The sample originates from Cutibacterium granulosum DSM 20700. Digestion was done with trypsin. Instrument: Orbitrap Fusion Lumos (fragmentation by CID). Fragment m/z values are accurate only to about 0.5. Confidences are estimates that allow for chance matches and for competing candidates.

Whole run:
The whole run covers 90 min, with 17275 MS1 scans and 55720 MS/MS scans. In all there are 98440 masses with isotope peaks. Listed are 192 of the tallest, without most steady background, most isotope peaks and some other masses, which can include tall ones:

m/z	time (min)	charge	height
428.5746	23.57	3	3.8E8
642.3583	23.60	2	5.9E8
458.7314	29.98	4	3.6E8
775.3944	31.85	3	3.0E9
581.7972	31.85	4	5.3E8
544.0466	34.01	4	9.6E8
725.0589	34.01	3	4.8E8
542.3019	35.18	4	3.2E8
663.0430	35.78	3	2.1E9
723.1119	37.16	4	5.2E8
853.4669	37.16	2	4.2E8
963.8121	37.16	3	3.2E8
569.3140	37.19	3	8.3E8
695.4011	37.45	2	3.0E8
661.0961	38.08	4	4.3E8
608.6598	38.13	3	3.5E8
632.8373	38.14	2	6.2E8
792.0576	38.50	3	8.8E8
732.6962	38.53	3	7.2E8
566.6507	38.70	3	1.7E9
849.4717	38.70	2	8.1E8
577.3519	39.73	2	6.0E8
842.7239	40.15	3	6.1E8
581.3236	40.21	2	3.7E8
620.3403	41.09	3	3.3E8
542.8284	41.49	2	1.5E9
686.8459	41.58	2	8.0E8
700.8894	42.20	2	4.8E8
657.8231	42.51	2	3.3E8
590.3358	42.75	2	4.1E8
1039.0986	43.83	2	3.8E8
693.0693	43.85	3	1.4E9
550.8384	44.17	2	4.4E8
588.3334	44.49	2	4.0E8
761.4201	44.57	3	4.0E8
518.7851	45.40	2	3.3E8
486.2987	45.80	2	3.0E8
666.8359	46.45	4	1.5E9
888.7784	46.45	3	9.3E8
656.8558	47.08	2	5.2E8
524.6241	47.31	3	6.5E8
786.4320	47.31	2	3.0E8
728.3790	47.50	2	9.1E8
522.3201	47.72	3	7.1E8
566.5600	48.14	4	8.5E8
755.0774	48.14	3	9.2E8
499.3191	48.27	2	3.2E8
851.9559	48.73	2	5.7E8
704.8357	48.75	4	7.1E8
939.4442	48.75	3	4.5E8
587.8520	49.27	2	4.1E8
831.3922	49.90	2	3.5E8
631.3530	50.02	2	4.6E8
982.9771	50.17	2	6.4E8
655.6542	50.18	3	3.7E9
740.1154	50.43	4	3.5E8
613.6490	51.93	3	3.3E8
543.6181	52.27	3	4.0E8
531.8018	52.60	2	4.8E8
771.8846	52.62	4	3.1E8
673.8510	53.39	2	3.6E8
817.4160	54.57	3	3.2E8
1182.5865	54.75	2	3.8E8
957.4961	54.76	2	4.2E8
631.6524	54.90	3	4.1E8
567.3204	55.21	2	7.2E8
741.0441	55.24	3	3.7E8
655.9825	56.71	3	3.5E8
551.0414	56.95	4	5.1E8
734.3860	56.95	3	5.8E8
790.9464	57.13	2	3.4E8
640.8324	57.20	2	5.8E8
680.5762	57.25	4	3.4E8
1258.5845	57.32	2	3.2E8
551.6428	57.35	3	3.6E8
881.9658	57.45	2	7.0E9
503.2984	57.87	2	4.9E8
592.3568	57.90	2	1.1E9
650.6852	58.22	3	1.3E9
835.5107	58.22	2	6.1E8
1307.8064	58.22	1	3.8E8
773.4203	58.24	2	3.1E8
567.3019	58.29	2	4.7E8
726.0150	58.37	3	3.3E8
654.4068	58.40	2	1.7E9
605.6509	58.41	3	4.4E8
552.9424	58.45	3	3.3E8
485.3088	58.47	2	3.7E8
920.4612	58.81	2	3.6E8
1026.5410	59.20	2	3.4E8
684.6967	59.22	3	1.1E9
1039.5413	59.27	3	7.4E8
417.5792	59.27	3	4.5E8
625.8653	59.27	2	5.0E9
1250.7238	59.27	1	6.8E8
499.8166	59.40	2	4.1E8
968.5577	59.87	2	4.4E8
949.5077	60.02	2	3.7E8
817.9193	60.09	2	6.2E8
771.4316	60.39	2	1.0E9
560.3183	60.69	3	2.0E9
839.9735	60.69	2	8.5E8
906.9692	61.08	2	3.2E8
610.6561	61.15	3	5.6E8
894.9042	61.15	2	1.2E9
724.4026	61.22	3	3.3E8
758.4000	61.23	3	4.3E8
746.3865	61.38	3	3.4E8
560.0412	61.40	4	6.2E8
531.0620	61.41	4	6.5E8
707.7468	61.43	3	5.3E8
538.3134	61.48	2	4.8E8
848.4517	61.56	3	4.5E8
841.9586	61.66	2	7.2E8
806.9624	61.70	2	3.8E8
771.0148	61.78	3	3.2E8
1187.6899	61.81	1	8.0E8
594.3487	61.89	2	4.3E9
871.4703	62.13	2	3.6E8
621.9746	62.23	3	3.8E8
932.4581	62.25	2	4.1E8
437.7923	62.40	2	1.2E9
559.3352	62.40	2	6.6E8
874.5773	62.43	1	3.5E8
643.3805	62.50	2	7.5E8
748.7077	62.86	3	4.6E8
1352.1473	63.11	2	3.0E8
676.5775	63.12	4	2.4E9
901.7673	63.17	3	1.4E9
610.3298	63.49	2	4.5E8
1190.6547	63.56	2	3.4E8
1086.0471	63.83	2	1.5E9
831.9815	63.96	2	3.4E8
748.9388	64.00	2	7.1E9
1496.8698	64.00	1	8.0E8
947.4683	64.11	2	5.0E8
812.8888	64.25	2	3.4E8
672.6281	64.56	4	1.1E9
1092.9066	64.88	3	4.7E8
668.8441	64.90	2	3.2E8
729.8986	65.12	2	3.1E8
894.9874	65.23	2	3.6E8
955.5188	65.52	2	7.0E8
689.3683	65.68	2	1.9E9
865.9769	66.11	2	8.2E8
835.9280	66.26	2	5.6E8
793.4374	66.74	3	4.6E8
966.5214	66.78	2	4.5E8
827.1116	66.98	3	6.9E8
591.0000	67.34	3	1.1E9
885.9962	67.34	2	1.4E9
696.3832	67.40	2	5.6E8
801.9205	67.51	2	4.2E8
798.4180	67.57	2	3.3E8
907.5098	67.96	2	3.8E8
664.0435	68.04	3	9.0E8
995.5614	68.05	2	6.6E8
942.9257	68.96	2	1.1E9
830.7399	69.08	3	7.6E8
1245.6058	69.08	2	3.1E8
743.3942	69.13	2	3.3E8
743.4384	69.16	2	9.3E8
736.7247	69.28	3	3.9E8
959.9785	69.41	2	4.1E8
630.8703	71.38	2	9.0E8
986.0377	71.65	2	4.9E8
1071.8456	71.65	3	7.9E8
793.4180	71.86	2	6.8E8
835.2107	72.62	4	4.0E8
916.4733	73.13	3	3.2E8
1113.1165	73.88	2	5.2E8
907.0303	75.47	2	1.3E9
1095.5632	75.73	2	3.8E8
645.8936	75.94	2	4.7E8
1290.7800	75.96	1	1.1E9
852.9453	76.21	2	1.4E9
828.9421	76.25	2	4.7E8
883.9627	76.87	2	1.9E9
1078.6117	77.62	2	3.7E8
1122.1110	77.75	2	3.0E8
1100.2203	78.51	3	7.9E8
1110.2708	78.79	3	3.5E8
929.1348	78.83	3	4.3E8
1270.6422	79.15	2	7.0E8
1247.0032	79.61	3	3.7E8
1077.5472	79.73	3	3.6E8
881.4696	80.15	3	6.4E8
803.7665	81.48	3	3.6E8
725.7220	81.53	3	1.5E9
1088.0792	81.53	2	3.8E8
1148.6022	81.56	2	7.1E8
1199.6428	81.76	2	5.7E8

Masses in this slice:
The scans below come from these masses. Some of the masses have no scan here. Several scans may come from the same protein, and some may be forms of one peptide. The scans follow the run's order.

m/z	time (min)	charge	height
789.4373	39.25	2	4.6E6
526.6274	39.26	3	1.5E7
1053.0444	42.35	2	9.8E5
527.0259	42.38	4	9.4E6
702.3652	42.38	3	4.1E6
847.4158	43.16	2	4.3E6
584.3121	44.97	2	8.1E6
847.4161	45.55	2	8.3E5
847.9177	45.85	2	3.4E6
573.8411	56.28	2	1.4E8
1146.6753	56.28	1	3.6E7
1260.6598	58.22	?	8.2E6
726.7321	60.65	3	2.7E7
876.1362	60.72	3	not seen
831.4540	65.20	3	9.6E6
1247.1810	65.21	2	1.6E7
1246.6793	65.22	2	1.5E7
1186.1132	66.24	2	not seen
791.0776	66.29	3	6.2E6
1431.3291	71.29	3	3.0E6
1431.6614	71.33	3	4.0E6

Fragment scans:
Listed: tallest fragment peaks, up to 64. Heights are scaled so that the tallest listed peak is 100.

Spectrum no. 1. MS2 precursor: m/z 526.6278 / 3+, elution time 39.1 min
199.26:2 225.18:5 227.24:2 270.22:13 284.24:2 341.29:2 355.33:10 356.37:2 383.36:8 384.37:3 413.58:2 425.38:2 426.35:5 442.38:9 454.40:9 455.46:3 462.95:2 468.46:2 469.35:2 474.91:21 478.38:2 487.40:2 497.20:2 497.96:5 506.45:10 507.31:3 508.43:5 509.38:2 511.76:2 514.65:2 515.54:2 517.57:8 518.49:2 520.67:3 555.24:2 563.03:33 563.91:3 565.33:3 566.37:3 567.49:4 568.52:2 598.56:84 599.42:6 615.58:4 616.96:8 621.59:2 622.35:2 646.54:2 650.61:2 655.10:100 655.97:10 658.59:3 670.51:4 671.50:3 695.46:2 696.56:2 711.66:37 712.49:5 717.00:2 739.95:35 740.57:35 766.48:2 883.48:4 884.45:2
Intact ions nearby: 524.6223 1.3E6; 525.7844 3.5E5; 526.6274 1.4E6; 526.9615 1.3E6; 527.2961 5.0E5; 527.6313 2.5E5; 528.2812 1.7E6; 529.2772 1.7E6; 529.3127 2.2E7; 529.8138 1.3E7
Peptide call: VGILALQGGVDEHAAK 99%
From: Pyridoxal 5'-phosphate synthase subunit PdxT (pdxT, A0A9X5LUX3)
Assigned peaks:
270.22 b3
355.33 a4
383.36 b4
384.37 b4 isotope
426.35 y4
442.38 y9²⁺
454.40 b5
455.46 b5 isotope
474.91 y14³⁺
506.45 y10²⁺
563.03 y11²⁺
567.49 b6
568.52 b6 isotope
598.56 y12²⁺
655.10 y13²⁺
670.51 y6
711.66 y14²⁺
739.95 y15²⁺
883.48 y9
884.45 y9 isotope

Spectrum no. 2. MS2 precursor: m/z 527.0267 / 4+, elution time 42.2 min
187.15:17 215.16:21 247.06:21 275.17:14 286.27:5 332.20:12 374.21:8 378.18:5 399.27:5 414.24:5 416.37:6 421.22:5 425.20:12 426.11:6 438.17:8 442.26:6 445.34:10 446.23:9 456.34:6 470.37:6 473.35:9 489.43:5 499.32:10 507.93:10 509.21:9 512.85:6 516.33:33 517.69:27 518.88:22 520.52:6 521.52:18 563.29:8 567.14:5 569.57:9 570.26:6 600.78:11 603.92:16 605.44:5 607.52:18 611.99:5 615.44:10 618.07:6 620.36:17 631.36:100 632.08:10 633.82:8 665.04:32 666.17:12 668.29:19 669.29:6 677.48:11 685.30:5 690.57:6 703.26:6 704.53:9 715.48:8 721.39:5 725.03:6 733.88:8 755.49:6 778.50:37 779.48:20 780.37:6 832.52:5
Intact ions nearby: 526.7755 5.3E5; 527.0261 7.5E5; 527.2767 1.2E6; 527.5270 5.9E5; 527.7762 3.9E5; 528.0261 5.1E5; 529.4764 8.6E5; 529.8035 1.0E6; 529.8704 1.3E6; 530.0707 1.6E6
Peptide call: ITALAFHPEQNEDLTIHR 99%
From: Pyridoxal 5'-phosphate synthase subunit PdxT (pdxT, A0A9X5LUX3)
Assigned peaks:
187.15 a2
215.16 b2
286.27 b3
399.27 b4
425.20 y3
470.37 b5
499.32 y8²⁺
509.21 y4-NH3
563.29 y9²⁺
607.52 y15³⁺
611.99 b11²⁺
631.36 y16³⁺
665.04 y17³⁺
733.88 b13²⁺

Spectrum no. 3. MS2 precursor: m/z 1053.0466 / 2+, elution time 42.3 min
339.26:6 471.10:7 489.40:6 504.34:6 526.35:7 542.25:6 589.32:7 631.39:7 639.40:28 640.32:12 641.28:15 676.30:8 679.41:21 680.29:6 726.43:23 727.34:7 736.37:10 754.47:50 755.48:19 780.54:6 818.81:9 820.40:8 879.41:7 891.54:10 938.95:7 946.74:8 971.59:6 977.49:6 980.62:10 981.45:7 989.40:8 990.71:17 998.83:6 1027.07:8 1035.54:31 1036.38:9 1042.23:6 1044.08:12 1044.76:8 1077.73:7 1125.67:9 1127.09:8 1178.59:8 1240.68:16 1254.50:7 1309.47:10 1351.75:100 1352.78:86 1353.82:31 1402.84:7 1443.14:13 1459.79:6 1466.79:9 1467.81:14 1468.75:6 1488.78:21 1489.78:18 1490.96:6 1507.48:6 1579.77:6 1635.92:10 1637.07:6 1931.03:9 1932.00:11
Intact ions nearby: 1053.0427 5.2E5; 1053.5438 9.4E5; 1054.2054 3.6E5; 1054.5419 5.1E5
Peptide call: ITALAFHPEQNEDLTIHR 99%
From: Pyridoxal 5'-phosphate synthase subunit PdxT (pdxT, A0A9X5LUX3)
Assigned peaks:
526.35 y4
589.32 a6
639.40 y5
640.32 y5 isotope
726.43 a7
754.47 y6 or b7
818.81 y13²⁺
980.62 b9
981.45 b9 isotope
1044.08 prec-H2O²⁺
1125.67 y9
1351.75 y11
1352.78 y11 isotope
1466.79 b13
1488.78 y12
1489.78 y12 isotope
1579.77 b14
1635.92 y13
1637.07 y13 isotope
1931.03 b17
1932.00 b17 isotope

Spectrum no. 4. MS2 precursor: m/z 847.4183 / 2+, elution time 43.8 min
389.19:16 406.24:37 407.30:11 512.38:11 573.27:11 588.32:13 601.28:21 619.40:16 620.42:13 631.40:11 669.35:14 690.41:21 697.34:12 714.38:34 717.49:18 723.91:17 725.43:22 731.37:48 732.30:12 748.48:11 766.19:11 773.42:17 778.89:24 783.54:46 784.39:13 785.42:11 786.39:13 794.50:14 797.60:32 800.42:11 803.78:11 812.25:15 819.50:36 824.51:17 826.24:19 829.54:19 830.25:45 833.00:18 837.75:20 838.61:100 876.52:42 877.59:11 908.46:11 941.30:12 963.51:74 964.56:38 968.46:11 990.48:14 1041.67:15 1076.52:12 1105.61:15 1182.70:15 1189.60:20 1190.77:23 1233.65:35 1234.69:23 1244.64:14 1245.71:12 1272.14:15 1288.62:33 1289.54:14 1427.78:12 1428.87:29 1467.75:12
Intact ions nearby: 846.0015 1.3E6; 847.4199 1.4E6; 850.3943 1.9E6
Peptide call: FLNENLSGEANVTTGK 90%
From: CTP synthase (pyrG, U1GHT5)
Assigned peaks:
389.19 y4-NH3
406.24 y4
407.30 y4 isotope
601.28 b5-NH3
619.40 y6
690.41 y7
714.38 b6-NH3
717.49 y14²⁺
731.37 b6
732.30 b6 isotope
800.42 b7-H2O
819.50 y8
838.61 prec-H2O²⁺
876.52 y9
877.59 y9 isotope
963.51 y10
964.56 y10 isotope
1076.52 y11
1189.60 b11
1190.77 y12
1288.62 b12
1289.54 b12 isotope

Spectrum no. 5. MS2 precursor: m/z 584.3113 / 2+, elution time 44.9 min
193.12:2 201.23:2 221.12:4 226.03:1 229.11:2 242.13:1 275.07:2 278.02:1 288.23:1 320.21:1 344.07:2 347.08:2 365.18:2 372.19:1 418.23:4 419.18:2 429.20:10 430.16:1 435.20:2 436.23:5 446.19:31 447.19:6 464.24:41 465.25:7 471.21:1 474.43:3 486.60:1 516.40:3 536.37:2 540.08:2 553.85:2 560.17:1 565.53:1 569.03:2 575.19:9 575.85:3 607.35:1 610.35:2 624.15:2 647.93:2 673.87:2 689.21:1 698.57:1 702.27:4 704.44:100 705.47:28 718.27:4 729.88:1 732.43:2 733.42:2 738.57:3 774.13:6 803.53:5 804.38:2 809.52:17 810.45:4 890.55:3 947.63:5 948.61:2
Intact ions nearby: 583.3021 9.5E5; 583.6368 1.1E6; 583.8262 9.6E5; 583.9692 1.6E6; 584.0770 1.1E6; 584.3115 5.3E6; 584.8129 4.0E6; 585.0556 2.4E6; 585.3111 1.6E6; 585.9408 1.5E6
Peptide call: GYGSVPATFIR 99%
From: Pyridoxal 5'-phosphate synthase subunit PdxT (pdxT, A0A9X5LUX3)
Assigned peaks:
221.12 b2
347.08 b4-H2O
365.18 b4
418.23 y3-NH3
435.20 y3
436.23 a5
446.19 b5-H2O or y8²⁺
464.24 b5
465.25 b5 isotope
474.43 y9²⁺
575.19 prec-H2O²⁺
704.44 y6
705.47 y6 isotope
803.53 y7
804.38 y7 isotope
890.55 y8
947.63 y9
948.61 y9 isotope

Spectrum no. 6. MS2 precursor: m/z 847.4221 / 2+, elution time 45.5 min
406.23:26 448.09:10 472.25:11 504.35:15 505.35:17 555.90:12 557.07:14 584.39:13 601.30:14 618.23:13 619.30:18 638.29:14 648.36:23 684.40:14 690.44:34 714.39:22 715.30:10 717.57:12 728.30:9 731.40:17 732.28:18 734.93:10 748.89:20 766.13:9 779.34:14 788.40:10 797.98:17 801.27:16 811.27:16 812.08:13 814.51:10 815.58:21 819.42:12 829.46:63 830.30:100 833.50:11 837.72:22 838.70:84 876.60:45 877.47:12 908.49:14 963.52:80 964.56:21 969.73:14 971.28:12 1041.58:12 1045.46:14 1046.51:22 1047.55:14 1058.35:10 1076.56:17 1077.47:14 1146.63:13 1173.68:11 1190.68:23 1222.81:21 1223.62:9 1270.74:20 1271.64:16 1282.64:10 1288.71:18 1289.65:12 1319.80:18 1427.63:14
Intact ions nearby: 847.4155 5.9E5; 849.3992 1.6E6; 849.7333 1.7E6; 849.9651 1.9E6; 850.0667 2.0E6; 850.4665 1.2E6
Same precursor as scan 4, but 2 min later. Recurring here: scan 4's y6, y7, y8, y9, y10, y11, y12 and y14²⁺.
Peptide call: FLNENLSGEANVTTGK 99%
From: CTP synthase (pyrG, U1GHT5)
Assigned peaks:
406.23 y4
504.35 b4
505.35 y5
601.30 b5-NH3
618.23 b5
619.30 y6
690.44 y7
714.39 b6-NH3
715.30 b6-NH3 isotope
717.57 y14²⁺
731.40 b6
819.42 y8
838.70 prec-H2O²⁺
876.60 y9
877.47 y9 isotope
963.52 y10
964.56 y10 isotope
1076.56 y11
1077.47 y11 isotope
1190.68 y12
1270.74 b12-H2O
1288.71 b12
1289.65 b12 isotope
1319.80 y13

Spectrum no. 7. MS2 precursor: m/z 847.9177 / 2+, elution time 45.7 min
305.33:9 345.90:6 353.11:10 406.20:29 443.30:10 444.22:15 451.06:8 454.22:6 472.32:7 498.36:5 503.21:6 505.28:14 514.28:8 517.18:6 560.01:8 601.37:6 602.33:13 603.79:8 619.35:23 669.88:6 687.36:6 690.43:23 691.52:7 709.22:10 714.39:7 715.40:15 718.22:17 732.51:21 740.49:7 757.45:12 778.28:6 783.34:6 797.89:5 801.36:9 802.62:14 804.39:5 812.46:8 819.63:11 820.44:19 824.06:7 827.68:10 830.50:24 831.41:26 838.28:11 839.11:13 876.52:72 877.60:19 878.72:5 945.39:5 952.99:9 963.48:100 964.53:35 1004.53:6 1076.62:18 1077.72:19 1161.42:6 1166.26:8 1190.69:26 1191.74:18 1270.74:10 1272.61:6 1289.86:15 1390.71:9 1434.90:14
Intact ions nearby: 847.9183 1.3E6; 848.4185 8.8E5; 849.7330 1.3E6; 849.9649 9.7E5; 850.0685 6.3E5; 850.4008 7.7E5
Relative to scan 6, the neutral mass is about 0.99 Da heavier. Shared peaks include scan 6's y4, y7, y9 and y10.
Peptide call: FLN[Deamidated]ENLSGEANVTTGK 55%; alternatively FLNEN[Deamidated]LSGEANVTTGK 40%
Positional isomers that this scan does not fully resolve.
From: CTP synthase (pyrG, U1GHT5)
Assigned peaks under the best match:
305.33 y3
406.20 y4
505.28 b4 or y5
602.33 b5-NH3
619.35 b5 or y6
690.43 y7
691.52 y7 isotope
714.39 b6-H2O
715.40 b6-NH3
718.22 y14²⁺
732.51 b6
801.36 b7-H2O
802.62 b7-NH3 or y8-NH3
819.63 y8 or b7
839.11 prec-H2O²⁺
876.52 y9
877.60 y9 isotope
963.48 y10
964.53 y10 isotope
1076.62 y11 or b10
1190.69 y12 or b11
1272.61 b12-NH3
1289.86 b12
1390.71 b13
1434.90 y14

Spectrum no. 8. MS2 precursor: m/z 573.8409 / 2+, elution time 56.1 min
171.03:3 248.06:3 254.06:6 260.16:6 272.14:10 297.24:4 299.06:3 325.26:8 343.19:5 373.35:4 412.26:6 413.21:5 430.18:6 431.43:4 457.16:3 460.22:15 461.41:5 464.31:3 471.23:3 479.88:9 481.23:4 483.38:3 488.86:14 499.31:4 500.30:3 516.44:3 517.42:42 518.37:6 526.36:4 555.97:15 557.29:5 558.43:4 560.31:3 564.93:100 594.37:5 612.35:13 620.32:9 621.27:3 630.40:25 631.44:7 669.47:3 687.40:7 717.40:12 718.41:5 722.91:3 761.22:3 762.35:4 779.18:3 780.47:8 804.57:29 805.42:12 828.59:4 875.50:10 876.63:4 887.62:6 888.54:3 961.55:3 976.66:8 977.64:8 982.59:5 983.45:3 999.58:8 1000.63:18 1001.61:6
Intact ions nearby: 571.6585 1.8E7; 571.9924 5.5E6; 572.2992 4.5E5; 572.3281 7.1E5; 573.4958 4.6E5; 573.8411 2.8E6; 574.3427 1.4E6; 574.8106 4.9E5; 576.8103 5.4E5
Peptide call: GLTASSLGSLLK 99%
From: CTP synthase (pyrG, U1GHT5)
Assigned peaks:
171.03 b2
254.06 b3-H2O
260.16 y2
272.14 b3
325.26 b4-H2O
343.19 b4
373.35 y3
412.26 b5-H2O
430.18 b5
460.22 y4
461.41 y4 isotope
479.88 y10-H2O²⁺
488.86 y10²⁺
517.42 y5
518.37 y5 isotope
564.93 prec-H2O²⁺
612.35 b7-H2O or y6-H2O
630.40 y6 or b7
669.47 b8-H2O
687.40 b8
717.40 y7
718.41 y7 isotope
804.57 y8
805.42 y8 isotope
875.50 y9
876.63 y9 isotope
887.62 b10
888.54 b10 isotope
976.66 y10
982.59 b11-H2O
983.45 b11-H2O isotope
1000.63 b11
1001.61 b11 isotope

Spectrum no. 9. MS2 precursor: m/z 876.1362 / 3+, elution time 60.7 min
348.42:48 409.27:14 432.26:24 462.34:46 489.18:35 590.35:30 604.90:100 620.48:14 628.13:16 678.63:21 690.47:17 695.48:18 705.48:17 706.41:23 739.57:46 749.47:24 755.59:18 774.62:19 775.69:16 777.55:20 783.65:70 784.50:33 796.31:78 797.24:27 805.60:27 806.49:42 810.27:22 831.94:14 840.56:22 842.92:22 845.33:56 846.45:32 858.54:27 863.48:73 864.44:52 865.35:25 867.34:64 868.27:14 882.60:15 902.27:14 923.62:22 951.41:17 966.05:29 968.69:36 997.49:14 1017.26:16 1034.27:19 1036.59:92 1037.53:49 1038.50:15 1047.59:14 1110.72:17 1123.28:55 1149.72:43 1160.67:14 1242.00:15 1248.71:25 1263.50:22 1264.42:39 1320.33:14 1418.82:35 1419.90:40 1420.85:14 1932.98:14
Peptide call: VRRPADLDGLDGIVLPGGESTVFDK 90%
From: Pyridoxal 5'-phosphate synthase subunit PdxT (pdxT, A0A9X5LUX3)
Assigned peaks:
348.42 b6²⁺
409.27 y3
462.34 b8²⁺
604.90 b11²⁺
695.48 b6
739.57 b14²⁺
796.31 b15²⁺
882.60 y8
923.62 b8
966.05 b19²⁺
1036.59 y10
1037.53 y10 isotope
1149.72 y11
1248.71 y12
1264.42 y24²⁺
1418.82 y14

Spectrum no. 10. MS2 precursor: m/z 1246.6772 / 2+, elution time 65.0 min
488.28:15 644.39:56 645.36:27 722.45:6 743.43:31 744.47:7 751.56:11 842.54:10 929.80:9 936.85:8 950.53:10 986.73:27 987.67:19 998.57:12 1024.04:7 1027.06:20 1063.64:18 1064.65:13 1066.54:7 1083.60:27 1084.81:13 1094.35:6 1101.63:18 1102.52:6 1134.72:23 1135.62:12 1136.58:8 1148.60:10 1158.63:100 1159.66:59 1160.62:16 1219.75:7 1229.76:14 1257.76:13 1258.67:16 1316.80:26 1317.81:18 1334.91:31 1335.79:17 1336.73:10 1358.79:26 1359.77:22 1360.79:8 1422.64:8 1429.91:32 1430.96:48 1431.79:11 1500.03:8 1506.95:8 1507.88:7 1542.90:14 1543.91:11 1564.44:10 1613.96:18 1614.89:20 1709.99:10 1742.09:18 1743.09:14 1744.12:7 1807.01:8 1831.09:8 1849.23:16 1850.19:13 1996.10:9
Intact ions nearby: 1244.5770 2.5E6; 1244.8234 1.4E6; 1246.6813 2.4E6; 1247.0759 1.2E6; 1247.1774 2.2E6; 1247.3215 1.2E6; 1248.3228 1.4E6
Peptide call: VVELGPGVQAIATVGDGSVVGVQQGR 99%
From: Pyridoxal 5'-phosphate synthase subunit PdxT (pdxT, A0A9X5LUX3)
Assigned peaks:
488.28 y4
644.39 y6
645.36 y6 isotope
743.43 y7
744.47 y7 isotope
751.56 b8
842.54 y8
929.80 y9
950.53 b10
986.73 y10
987.67 y10 isotope
1063.64 b11
1064.65 b11 isotope
1101.63 y11
1102.52 y11 isotope
1134.72 b12
1135.62 b12 isotope
1158.63 y12
1159.66 y12 isotope
1257.76 y13
1316.80 b14-H2O
1334.91 b14
1335.79 b14 isotope
1358.79 y14
1359.77 y14 isotope
1429.91 y15
1506.95 b16
1507.88 b16 isotope
1542.90 y16
1543.91 y16 isotope
1613.96 y17
1614.89 y17 isotope
1742.09 y18
1743.09 y18 isotope
1831.09 b20-H2O
1849.23 b20
1850.19 b20 isotope

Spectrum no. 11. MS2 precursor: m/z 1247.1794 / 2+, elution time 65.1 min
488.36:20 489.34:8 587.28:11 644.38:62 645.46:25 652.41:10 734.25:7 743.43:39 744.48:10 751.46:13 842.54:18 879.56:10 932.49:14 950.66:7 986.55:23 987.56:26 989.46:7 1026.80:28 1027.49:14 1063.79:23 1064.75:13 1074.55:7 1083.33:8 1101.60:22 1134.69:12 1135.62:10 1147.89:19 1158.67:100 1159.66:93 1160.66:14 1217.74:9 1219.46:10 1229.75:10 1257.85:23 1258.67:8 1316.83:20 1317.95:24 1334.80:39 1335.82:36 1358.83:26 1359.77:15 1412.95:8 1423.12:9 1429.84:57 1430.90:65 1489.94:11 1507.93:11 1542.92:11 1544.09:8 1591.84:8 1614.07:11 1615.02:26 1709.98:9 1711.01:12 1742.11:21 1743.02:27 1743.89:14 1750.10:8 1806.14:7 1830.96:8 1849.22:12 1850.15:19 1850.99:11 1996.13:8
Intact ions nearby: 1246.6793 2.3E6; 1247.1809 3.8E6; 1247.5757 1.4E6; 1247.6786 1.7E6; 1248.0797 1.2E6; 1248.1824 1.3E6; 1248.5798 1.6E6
Peptide call: VVELGPGVQAIATVGDGSVVGVQQGR isolated at M+1 99%
From: Pyridoxal 5'-phosphate synthase subunit PdxT (pdxT, A0A9X5LUX3)
Assigned peaks:
488.36 y4
489.34 y4 isotope
587.28 y5
644.38 y6
645.46 y6 isotope
652.41 b7
743.43 y7
744.48 y7 isotope
751.46 b8
842.54 y8
879.56 b9
950.66 b10
986.55 y10
1026.80 y22²⁺
1063.79 b11
1064.75 b11 isotope
1083.33 y23²⁺
1101.60 y11
1134.69 b12
1135.62 b12 isotope
1147.89 y24²⁺
1158.67 y12
1217.74 b13-H2O
1257.85 y13
1258.67 y13 isotope
1316.83 b14-H2O
1334.80 b14
1335.82 b14 isotope
1358.83 y14
1359.77 y14 isotope
1429.84 y15
1489.94 b16-NH3
1542.92 y16
1544.09 y16 isotope
1614.07 y17
1742.11 y18
1743.02 y18 isotope
1750.10 b19
1830.96 b20-H2O
1849.22 b20

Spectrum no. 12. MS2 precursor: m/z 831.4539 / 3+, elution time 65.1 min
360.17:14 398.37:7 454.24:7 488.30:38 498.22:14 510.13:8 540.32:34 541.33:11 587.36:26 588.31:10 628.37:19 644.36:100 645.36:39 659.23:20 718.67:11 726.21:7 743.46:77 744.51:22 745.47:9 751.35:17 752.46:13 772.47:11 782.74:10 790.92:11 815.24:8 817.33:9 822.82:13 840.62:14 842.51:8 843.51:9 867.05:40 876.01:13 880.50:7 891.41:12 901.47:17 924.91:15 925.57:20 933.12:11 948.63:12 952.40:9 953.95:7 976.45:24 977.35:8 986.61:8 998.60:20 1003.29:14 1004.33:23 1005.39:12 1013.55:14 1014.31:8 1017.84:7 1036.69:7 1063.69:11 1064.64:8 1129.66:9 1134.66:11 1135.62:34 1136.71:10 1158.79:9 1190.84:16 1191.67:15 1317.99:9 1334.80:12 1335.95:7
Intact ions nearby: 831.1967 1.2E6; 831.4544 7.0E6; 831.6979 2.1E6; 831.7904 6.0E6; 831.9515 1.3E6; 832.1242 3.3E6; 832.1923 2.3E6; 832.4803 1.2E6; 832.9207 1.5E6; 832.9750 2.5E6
The same neutral mass as scan 10, at another charge and at about the same time. Shared peaks include that scan's b11, b12, b14, y4, y6, y7, y8 and y10.
Peptide call: VVELGPGVQAIATVGDGSVVGVQQGR 90%
From: Pyridoxal 5'-phosphate synthase subunit PdxT (pdxT, A0A9X5LUX3)
Assigned peaks:
360.17 y3
488.30 y4
498.22 b5
587.36 y5
588.31 y5 isotope
644.36 y6
645.36 y6 isotope
743.46 y7
744.51 y7 isotope
751.35 b8
782.74 b17²⁺
842.51 y8
924.91 b20²⁺
986.61 y10
1003.29 b22²⁺
1063.69 b11
1064.64 b11 isotope
1134.66 b12
1334.80 b14
1335.95 b14 isotope

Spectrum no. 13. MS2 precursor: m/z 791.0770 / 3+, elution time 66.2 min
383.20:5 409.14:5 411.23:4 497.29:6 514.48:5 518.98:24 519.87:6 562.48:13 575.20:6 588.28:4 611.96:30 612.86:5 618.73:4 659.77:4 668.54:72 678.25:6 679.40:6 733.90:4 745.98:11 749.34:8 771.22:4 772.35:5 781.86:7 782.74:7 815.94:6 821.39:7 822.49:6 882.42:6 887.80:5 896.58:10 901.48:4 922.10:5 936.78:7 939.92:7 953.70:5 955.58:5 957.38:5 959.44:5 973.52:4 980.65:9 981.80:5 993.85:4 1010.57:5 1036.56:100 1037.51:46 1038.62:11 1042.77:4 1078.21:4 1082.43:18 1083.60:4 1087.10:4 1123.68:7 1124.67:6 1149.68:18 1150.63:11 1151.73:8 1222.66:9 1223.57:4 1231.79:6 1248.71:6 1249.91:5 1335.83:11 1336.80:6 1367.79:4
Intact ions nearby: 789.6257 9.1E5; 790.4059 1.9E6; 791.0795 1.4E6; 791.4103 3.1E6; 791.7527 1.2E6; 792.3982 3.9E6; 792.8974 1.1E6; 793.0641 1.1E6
Compared with scan 9, the neutral mass is about 255.18 Da lighter. Shared peaks include that scan's y8, y10, y11 and y12. Shifted by that mass, divided by the ion's charge: that scan's b14²⁺ to 611.96 (b12²⁺ here), b15²⁺ to 668.54 (b13²⁺ here).
Peptide call: RPADLDGLDGIVLPGGESTVFDK 90%
From: Pyridoxal 5'-phosphate synthase subunit PdxT (pdxT, A0A9X5LUX3)
Assigned peaks:
518.98 y10²⁺
562.48 b11²⁺
611.96 b12²⁺
668.54 b13²⁺
679.40 y6-NH3
882.42 y8
953.70 b9
1010.57 b10
1036.56 y10
1037.51 y10 isotope
1123.68 b11
1124.67 b11 isotope
1149.68 y11
1150.63 y11 isotope
1222.66 b12
1223.57 b12 isotope
1248.71 y12
1335.83 b13
1336.80 b13 isotope

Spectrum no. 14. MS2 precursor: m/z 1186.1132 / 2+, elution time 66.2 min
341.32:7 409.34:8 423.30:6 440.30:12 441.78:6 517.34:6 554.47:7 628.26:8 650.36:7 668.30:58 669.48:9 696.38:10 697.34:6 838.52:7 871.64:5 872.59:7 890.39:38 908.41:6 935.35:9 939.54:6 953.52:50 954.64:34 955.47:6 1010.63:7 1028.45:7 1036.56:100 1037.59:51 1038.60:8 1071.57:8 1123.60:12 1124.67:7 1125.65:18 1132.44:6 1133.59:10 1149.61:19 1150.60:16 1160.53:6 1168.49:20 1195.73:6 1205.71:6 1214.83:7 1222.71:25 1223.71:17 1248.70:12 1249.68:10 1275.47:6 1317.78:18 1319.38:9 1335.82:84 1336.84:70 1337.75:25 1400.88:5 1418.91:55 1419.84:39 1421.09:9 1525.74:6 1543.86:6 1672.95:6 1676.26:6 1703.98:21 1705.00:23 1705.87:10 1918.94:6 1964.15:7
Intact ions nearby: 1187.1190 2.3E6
Same neutral mass as scan 13, in a different charge state and at about the same time. Recurring here: that scan's b9, b10, b11, b12, b13, y10, y11 and y12.
Peptide call: RPADLDGLDGIVLPGGESTVFDK 99%
From: Pyridoxal 5'-phosphate synthase subunit PdxT (pdxT, A0A9X5LUX3)
Assigned peaks:
409.34 y3
423.30 b4-NH3
440.30 b4
650.36 b6-H2O
668.30 b6
669.48 b6 isotope
696.38 y6
838.52 b8
939.54 y9
953.52 b9
954.64 b9 isotope
1010.63 b10
1036.56 y10
1037.59 y10 isotope
1123.60 b11
1124.67 b11 isotope
1149.61 y11
1150.60 y11 isotope
1205.71 b12-NH3
1222.71 b12
1223.71 b12 isotope
1248.70 y12
1249.68 y12 isotope
1317.78 b13-H2O
1335.82 b13
1336.84 b13 isotope
1400.88 y14-H2O
1418.91 y14
1419.84 y14 isotope
1703.98 y17
1705.00 y17 isotope

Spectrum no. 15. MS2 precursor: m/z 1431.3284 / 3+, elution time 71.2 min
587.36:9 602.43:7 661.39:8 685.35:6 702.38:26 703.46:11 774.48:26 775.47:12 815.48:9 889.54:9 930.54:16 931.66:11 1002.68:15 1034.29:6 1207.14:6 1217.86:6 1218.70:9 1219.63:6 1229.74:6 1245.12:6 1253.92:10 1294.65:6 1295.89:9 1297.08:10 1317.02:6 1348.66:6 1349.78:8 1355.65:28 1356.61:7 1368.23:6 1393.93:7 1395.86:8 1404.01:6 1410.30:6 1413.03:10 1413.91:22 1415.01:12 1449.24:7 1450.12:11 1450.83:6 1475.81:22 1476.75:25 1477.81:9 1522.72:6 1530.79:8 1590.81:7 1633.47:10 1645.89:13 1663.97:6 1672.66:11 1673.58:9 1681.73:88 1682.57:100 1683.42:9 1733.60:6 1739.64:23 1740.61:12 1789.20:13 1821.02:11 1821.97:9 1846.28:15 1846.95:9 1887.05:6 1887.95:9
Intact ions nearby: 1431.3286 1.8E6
Peptide call: LDPYLNVDPGTMN[Deamidated]PFQHGEVFVTEDGAETDLDIGHYER 40%; alternatively LDPYLNVDPGTMNPFQ[Deamidated]HGEVFVTEDGAETDLDIGHYER 35%
Positional isomers that this scan does not fully resolve.
From: CTP synthase (pyrG, U1GHT5), if the peptide is right
Assigned peaks under the best match:
587.36 y4-NH3
602.43 b5
661.39 y5
774.48 y6
775.47 y6 isotope
815.48 b7
889.54 y7
930.54 b8
931.66 b8 isotope
1002.68 y8
1034.29 y18²⁺
1218.70 y10
1219.63 y10 isotope
1245.12 y22²⁺
1355.65 y36³⁺
1393.93 y37³⁺
1475.81 y13
1476.75 y13 isotope
1590.81 y14
1633.47 y29²⁺
1645.89 b30²⁺
1681.73 y30²⁺
1739.64 y31²⁺
1789.20 y32²⁺
1821.02 y16
1821.97 y16 isotope
1846.28 y33²⁺

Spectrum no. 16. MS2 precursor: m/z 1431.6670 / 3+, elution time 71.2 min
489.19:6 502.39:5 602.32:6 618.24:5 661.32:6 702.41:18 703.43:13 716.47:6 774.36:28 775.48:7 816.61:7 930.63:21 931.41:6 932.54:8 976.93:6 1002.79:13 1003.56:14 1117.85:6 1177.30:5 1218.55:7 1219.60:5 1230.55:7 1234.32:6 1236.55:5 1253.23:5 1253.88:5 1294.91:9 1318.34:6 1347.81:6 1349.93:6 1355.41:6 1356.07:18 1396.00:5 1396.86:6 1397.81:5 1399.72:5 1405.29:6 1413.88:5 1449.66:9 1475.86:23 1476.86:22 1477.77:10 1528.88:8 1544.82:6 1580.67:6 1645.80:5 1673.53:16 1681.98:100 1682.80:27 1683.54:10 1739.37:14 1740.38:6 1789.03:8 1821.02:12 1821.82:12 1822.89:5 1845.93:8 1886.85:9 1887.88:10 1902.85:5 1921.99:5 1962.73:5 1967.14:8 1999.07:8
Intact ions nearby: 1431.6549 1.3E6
Peptide call: LDPYLNVDPGTMN[Deamidated]PFQHGEVFVTEDGAETDLDIGHYER isolated at M+1 70%; alternatively LDPYLNVDPGTMNPFQ[Deamidated]HGEVFVTEDGAETDLDIGHYER isolated at M+1 20%
From: CTP synthase (pyrG, U1GHT5)
Assigned peaks under the best match:
661.32 y5
716.47 b6
774.36 y6
775.48 y6 isotope
930.63 b8
1002.79 y8
1347.81 y11
1413.88 b13-H2O
1475.86 y13
1476.86 y13 isotope
1528.88 b14
1645.80 b30²⁺
1681.98 y30²⁺
1739.37 y31²⁺
1789.03 y32²⁺
1821.02 y16
1821.82 y16 isotope
1845.93 y33²⁺

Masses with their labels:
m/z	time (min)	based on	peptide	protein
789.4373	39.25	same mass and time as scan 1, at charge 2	VGILALQGGVDEHAAK	pdxT
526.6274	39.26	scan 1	VGILALQGGVDEHAAK	pdxT
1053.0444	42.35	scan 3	ITALAFHPEQNEDLTIHR	pdxT
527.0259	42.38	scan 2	ITALAFHPEQNEDLTIHR	pdxT
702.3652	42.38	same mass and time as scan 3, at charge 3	ITALAFHPEQNEDLTIHR	pdxT
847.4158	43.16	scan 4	FLNENLSGEANVTTGK	pyrG
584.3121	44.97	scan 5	GYGSVPATFIR	pdxT
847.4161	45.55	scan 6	FLNENLSGEANVTTGK	pyrG
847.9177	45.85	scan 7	FLN[Deamidated]ENLSGEANVTTGK (site uncertain)	pyrG
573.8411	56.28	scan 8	GLTASSLGSLLK	pyrG
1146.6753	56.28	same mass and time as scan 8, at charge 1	GLTASSLGSLLK	pyrG
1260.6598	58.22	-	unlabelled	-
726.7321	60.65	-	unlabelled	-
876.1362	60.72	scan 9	VRRPADLDGLDGIVLPGGESTVFDK	pdxT
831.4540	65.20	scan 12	VVELGPGVQAIATVGDGSVVGVQQGR	pdxT
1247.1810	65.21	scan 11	VVELGPGVQAIATVGDGSVVGVQQGR isolated at M+1	pdxT
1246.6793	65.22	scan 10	VVELGPGVQAIATVGDGSVVGVQQGR	pdxT
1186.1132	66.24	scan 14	RPADLDGLDGIVLPGGESTVFDK	pdxT
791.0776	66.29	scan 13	RPADLDGLDGIVLPGGESTVFDK	pdxT
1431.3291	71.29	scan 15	LDPYLNVDPGTMN[Deamidated]PFQHGEVFVTEDGAETDLDIGHYER (only a guess)	pyrG, if the peptide is right
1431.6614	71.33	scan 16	LDPYLNVDPGTMN[Deamidated]PFQHGEVFVTEDGAETDLDIGHYER isolated at M+1 (uncertain)	pyrG

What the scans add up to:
- Scans 1, 2, 3, 5, 9, 10, 11, 12, 13 and 14: 6 peptides of Pyridoxal 5'-phosphate synthase subunit PdxT (pdxT, A0A9X5LUX3). These scans cover residues 4-19, 30-54, 126-136 and 140-183 of its 189 residues.
- Scans 4, 6, 7, 8 and 16: 3 peptides of CTP synthase (pyrG, U1GHT5). These scans cover residues 14-25 and 36-89 of its 574 residues. Scan 15 may belong here too.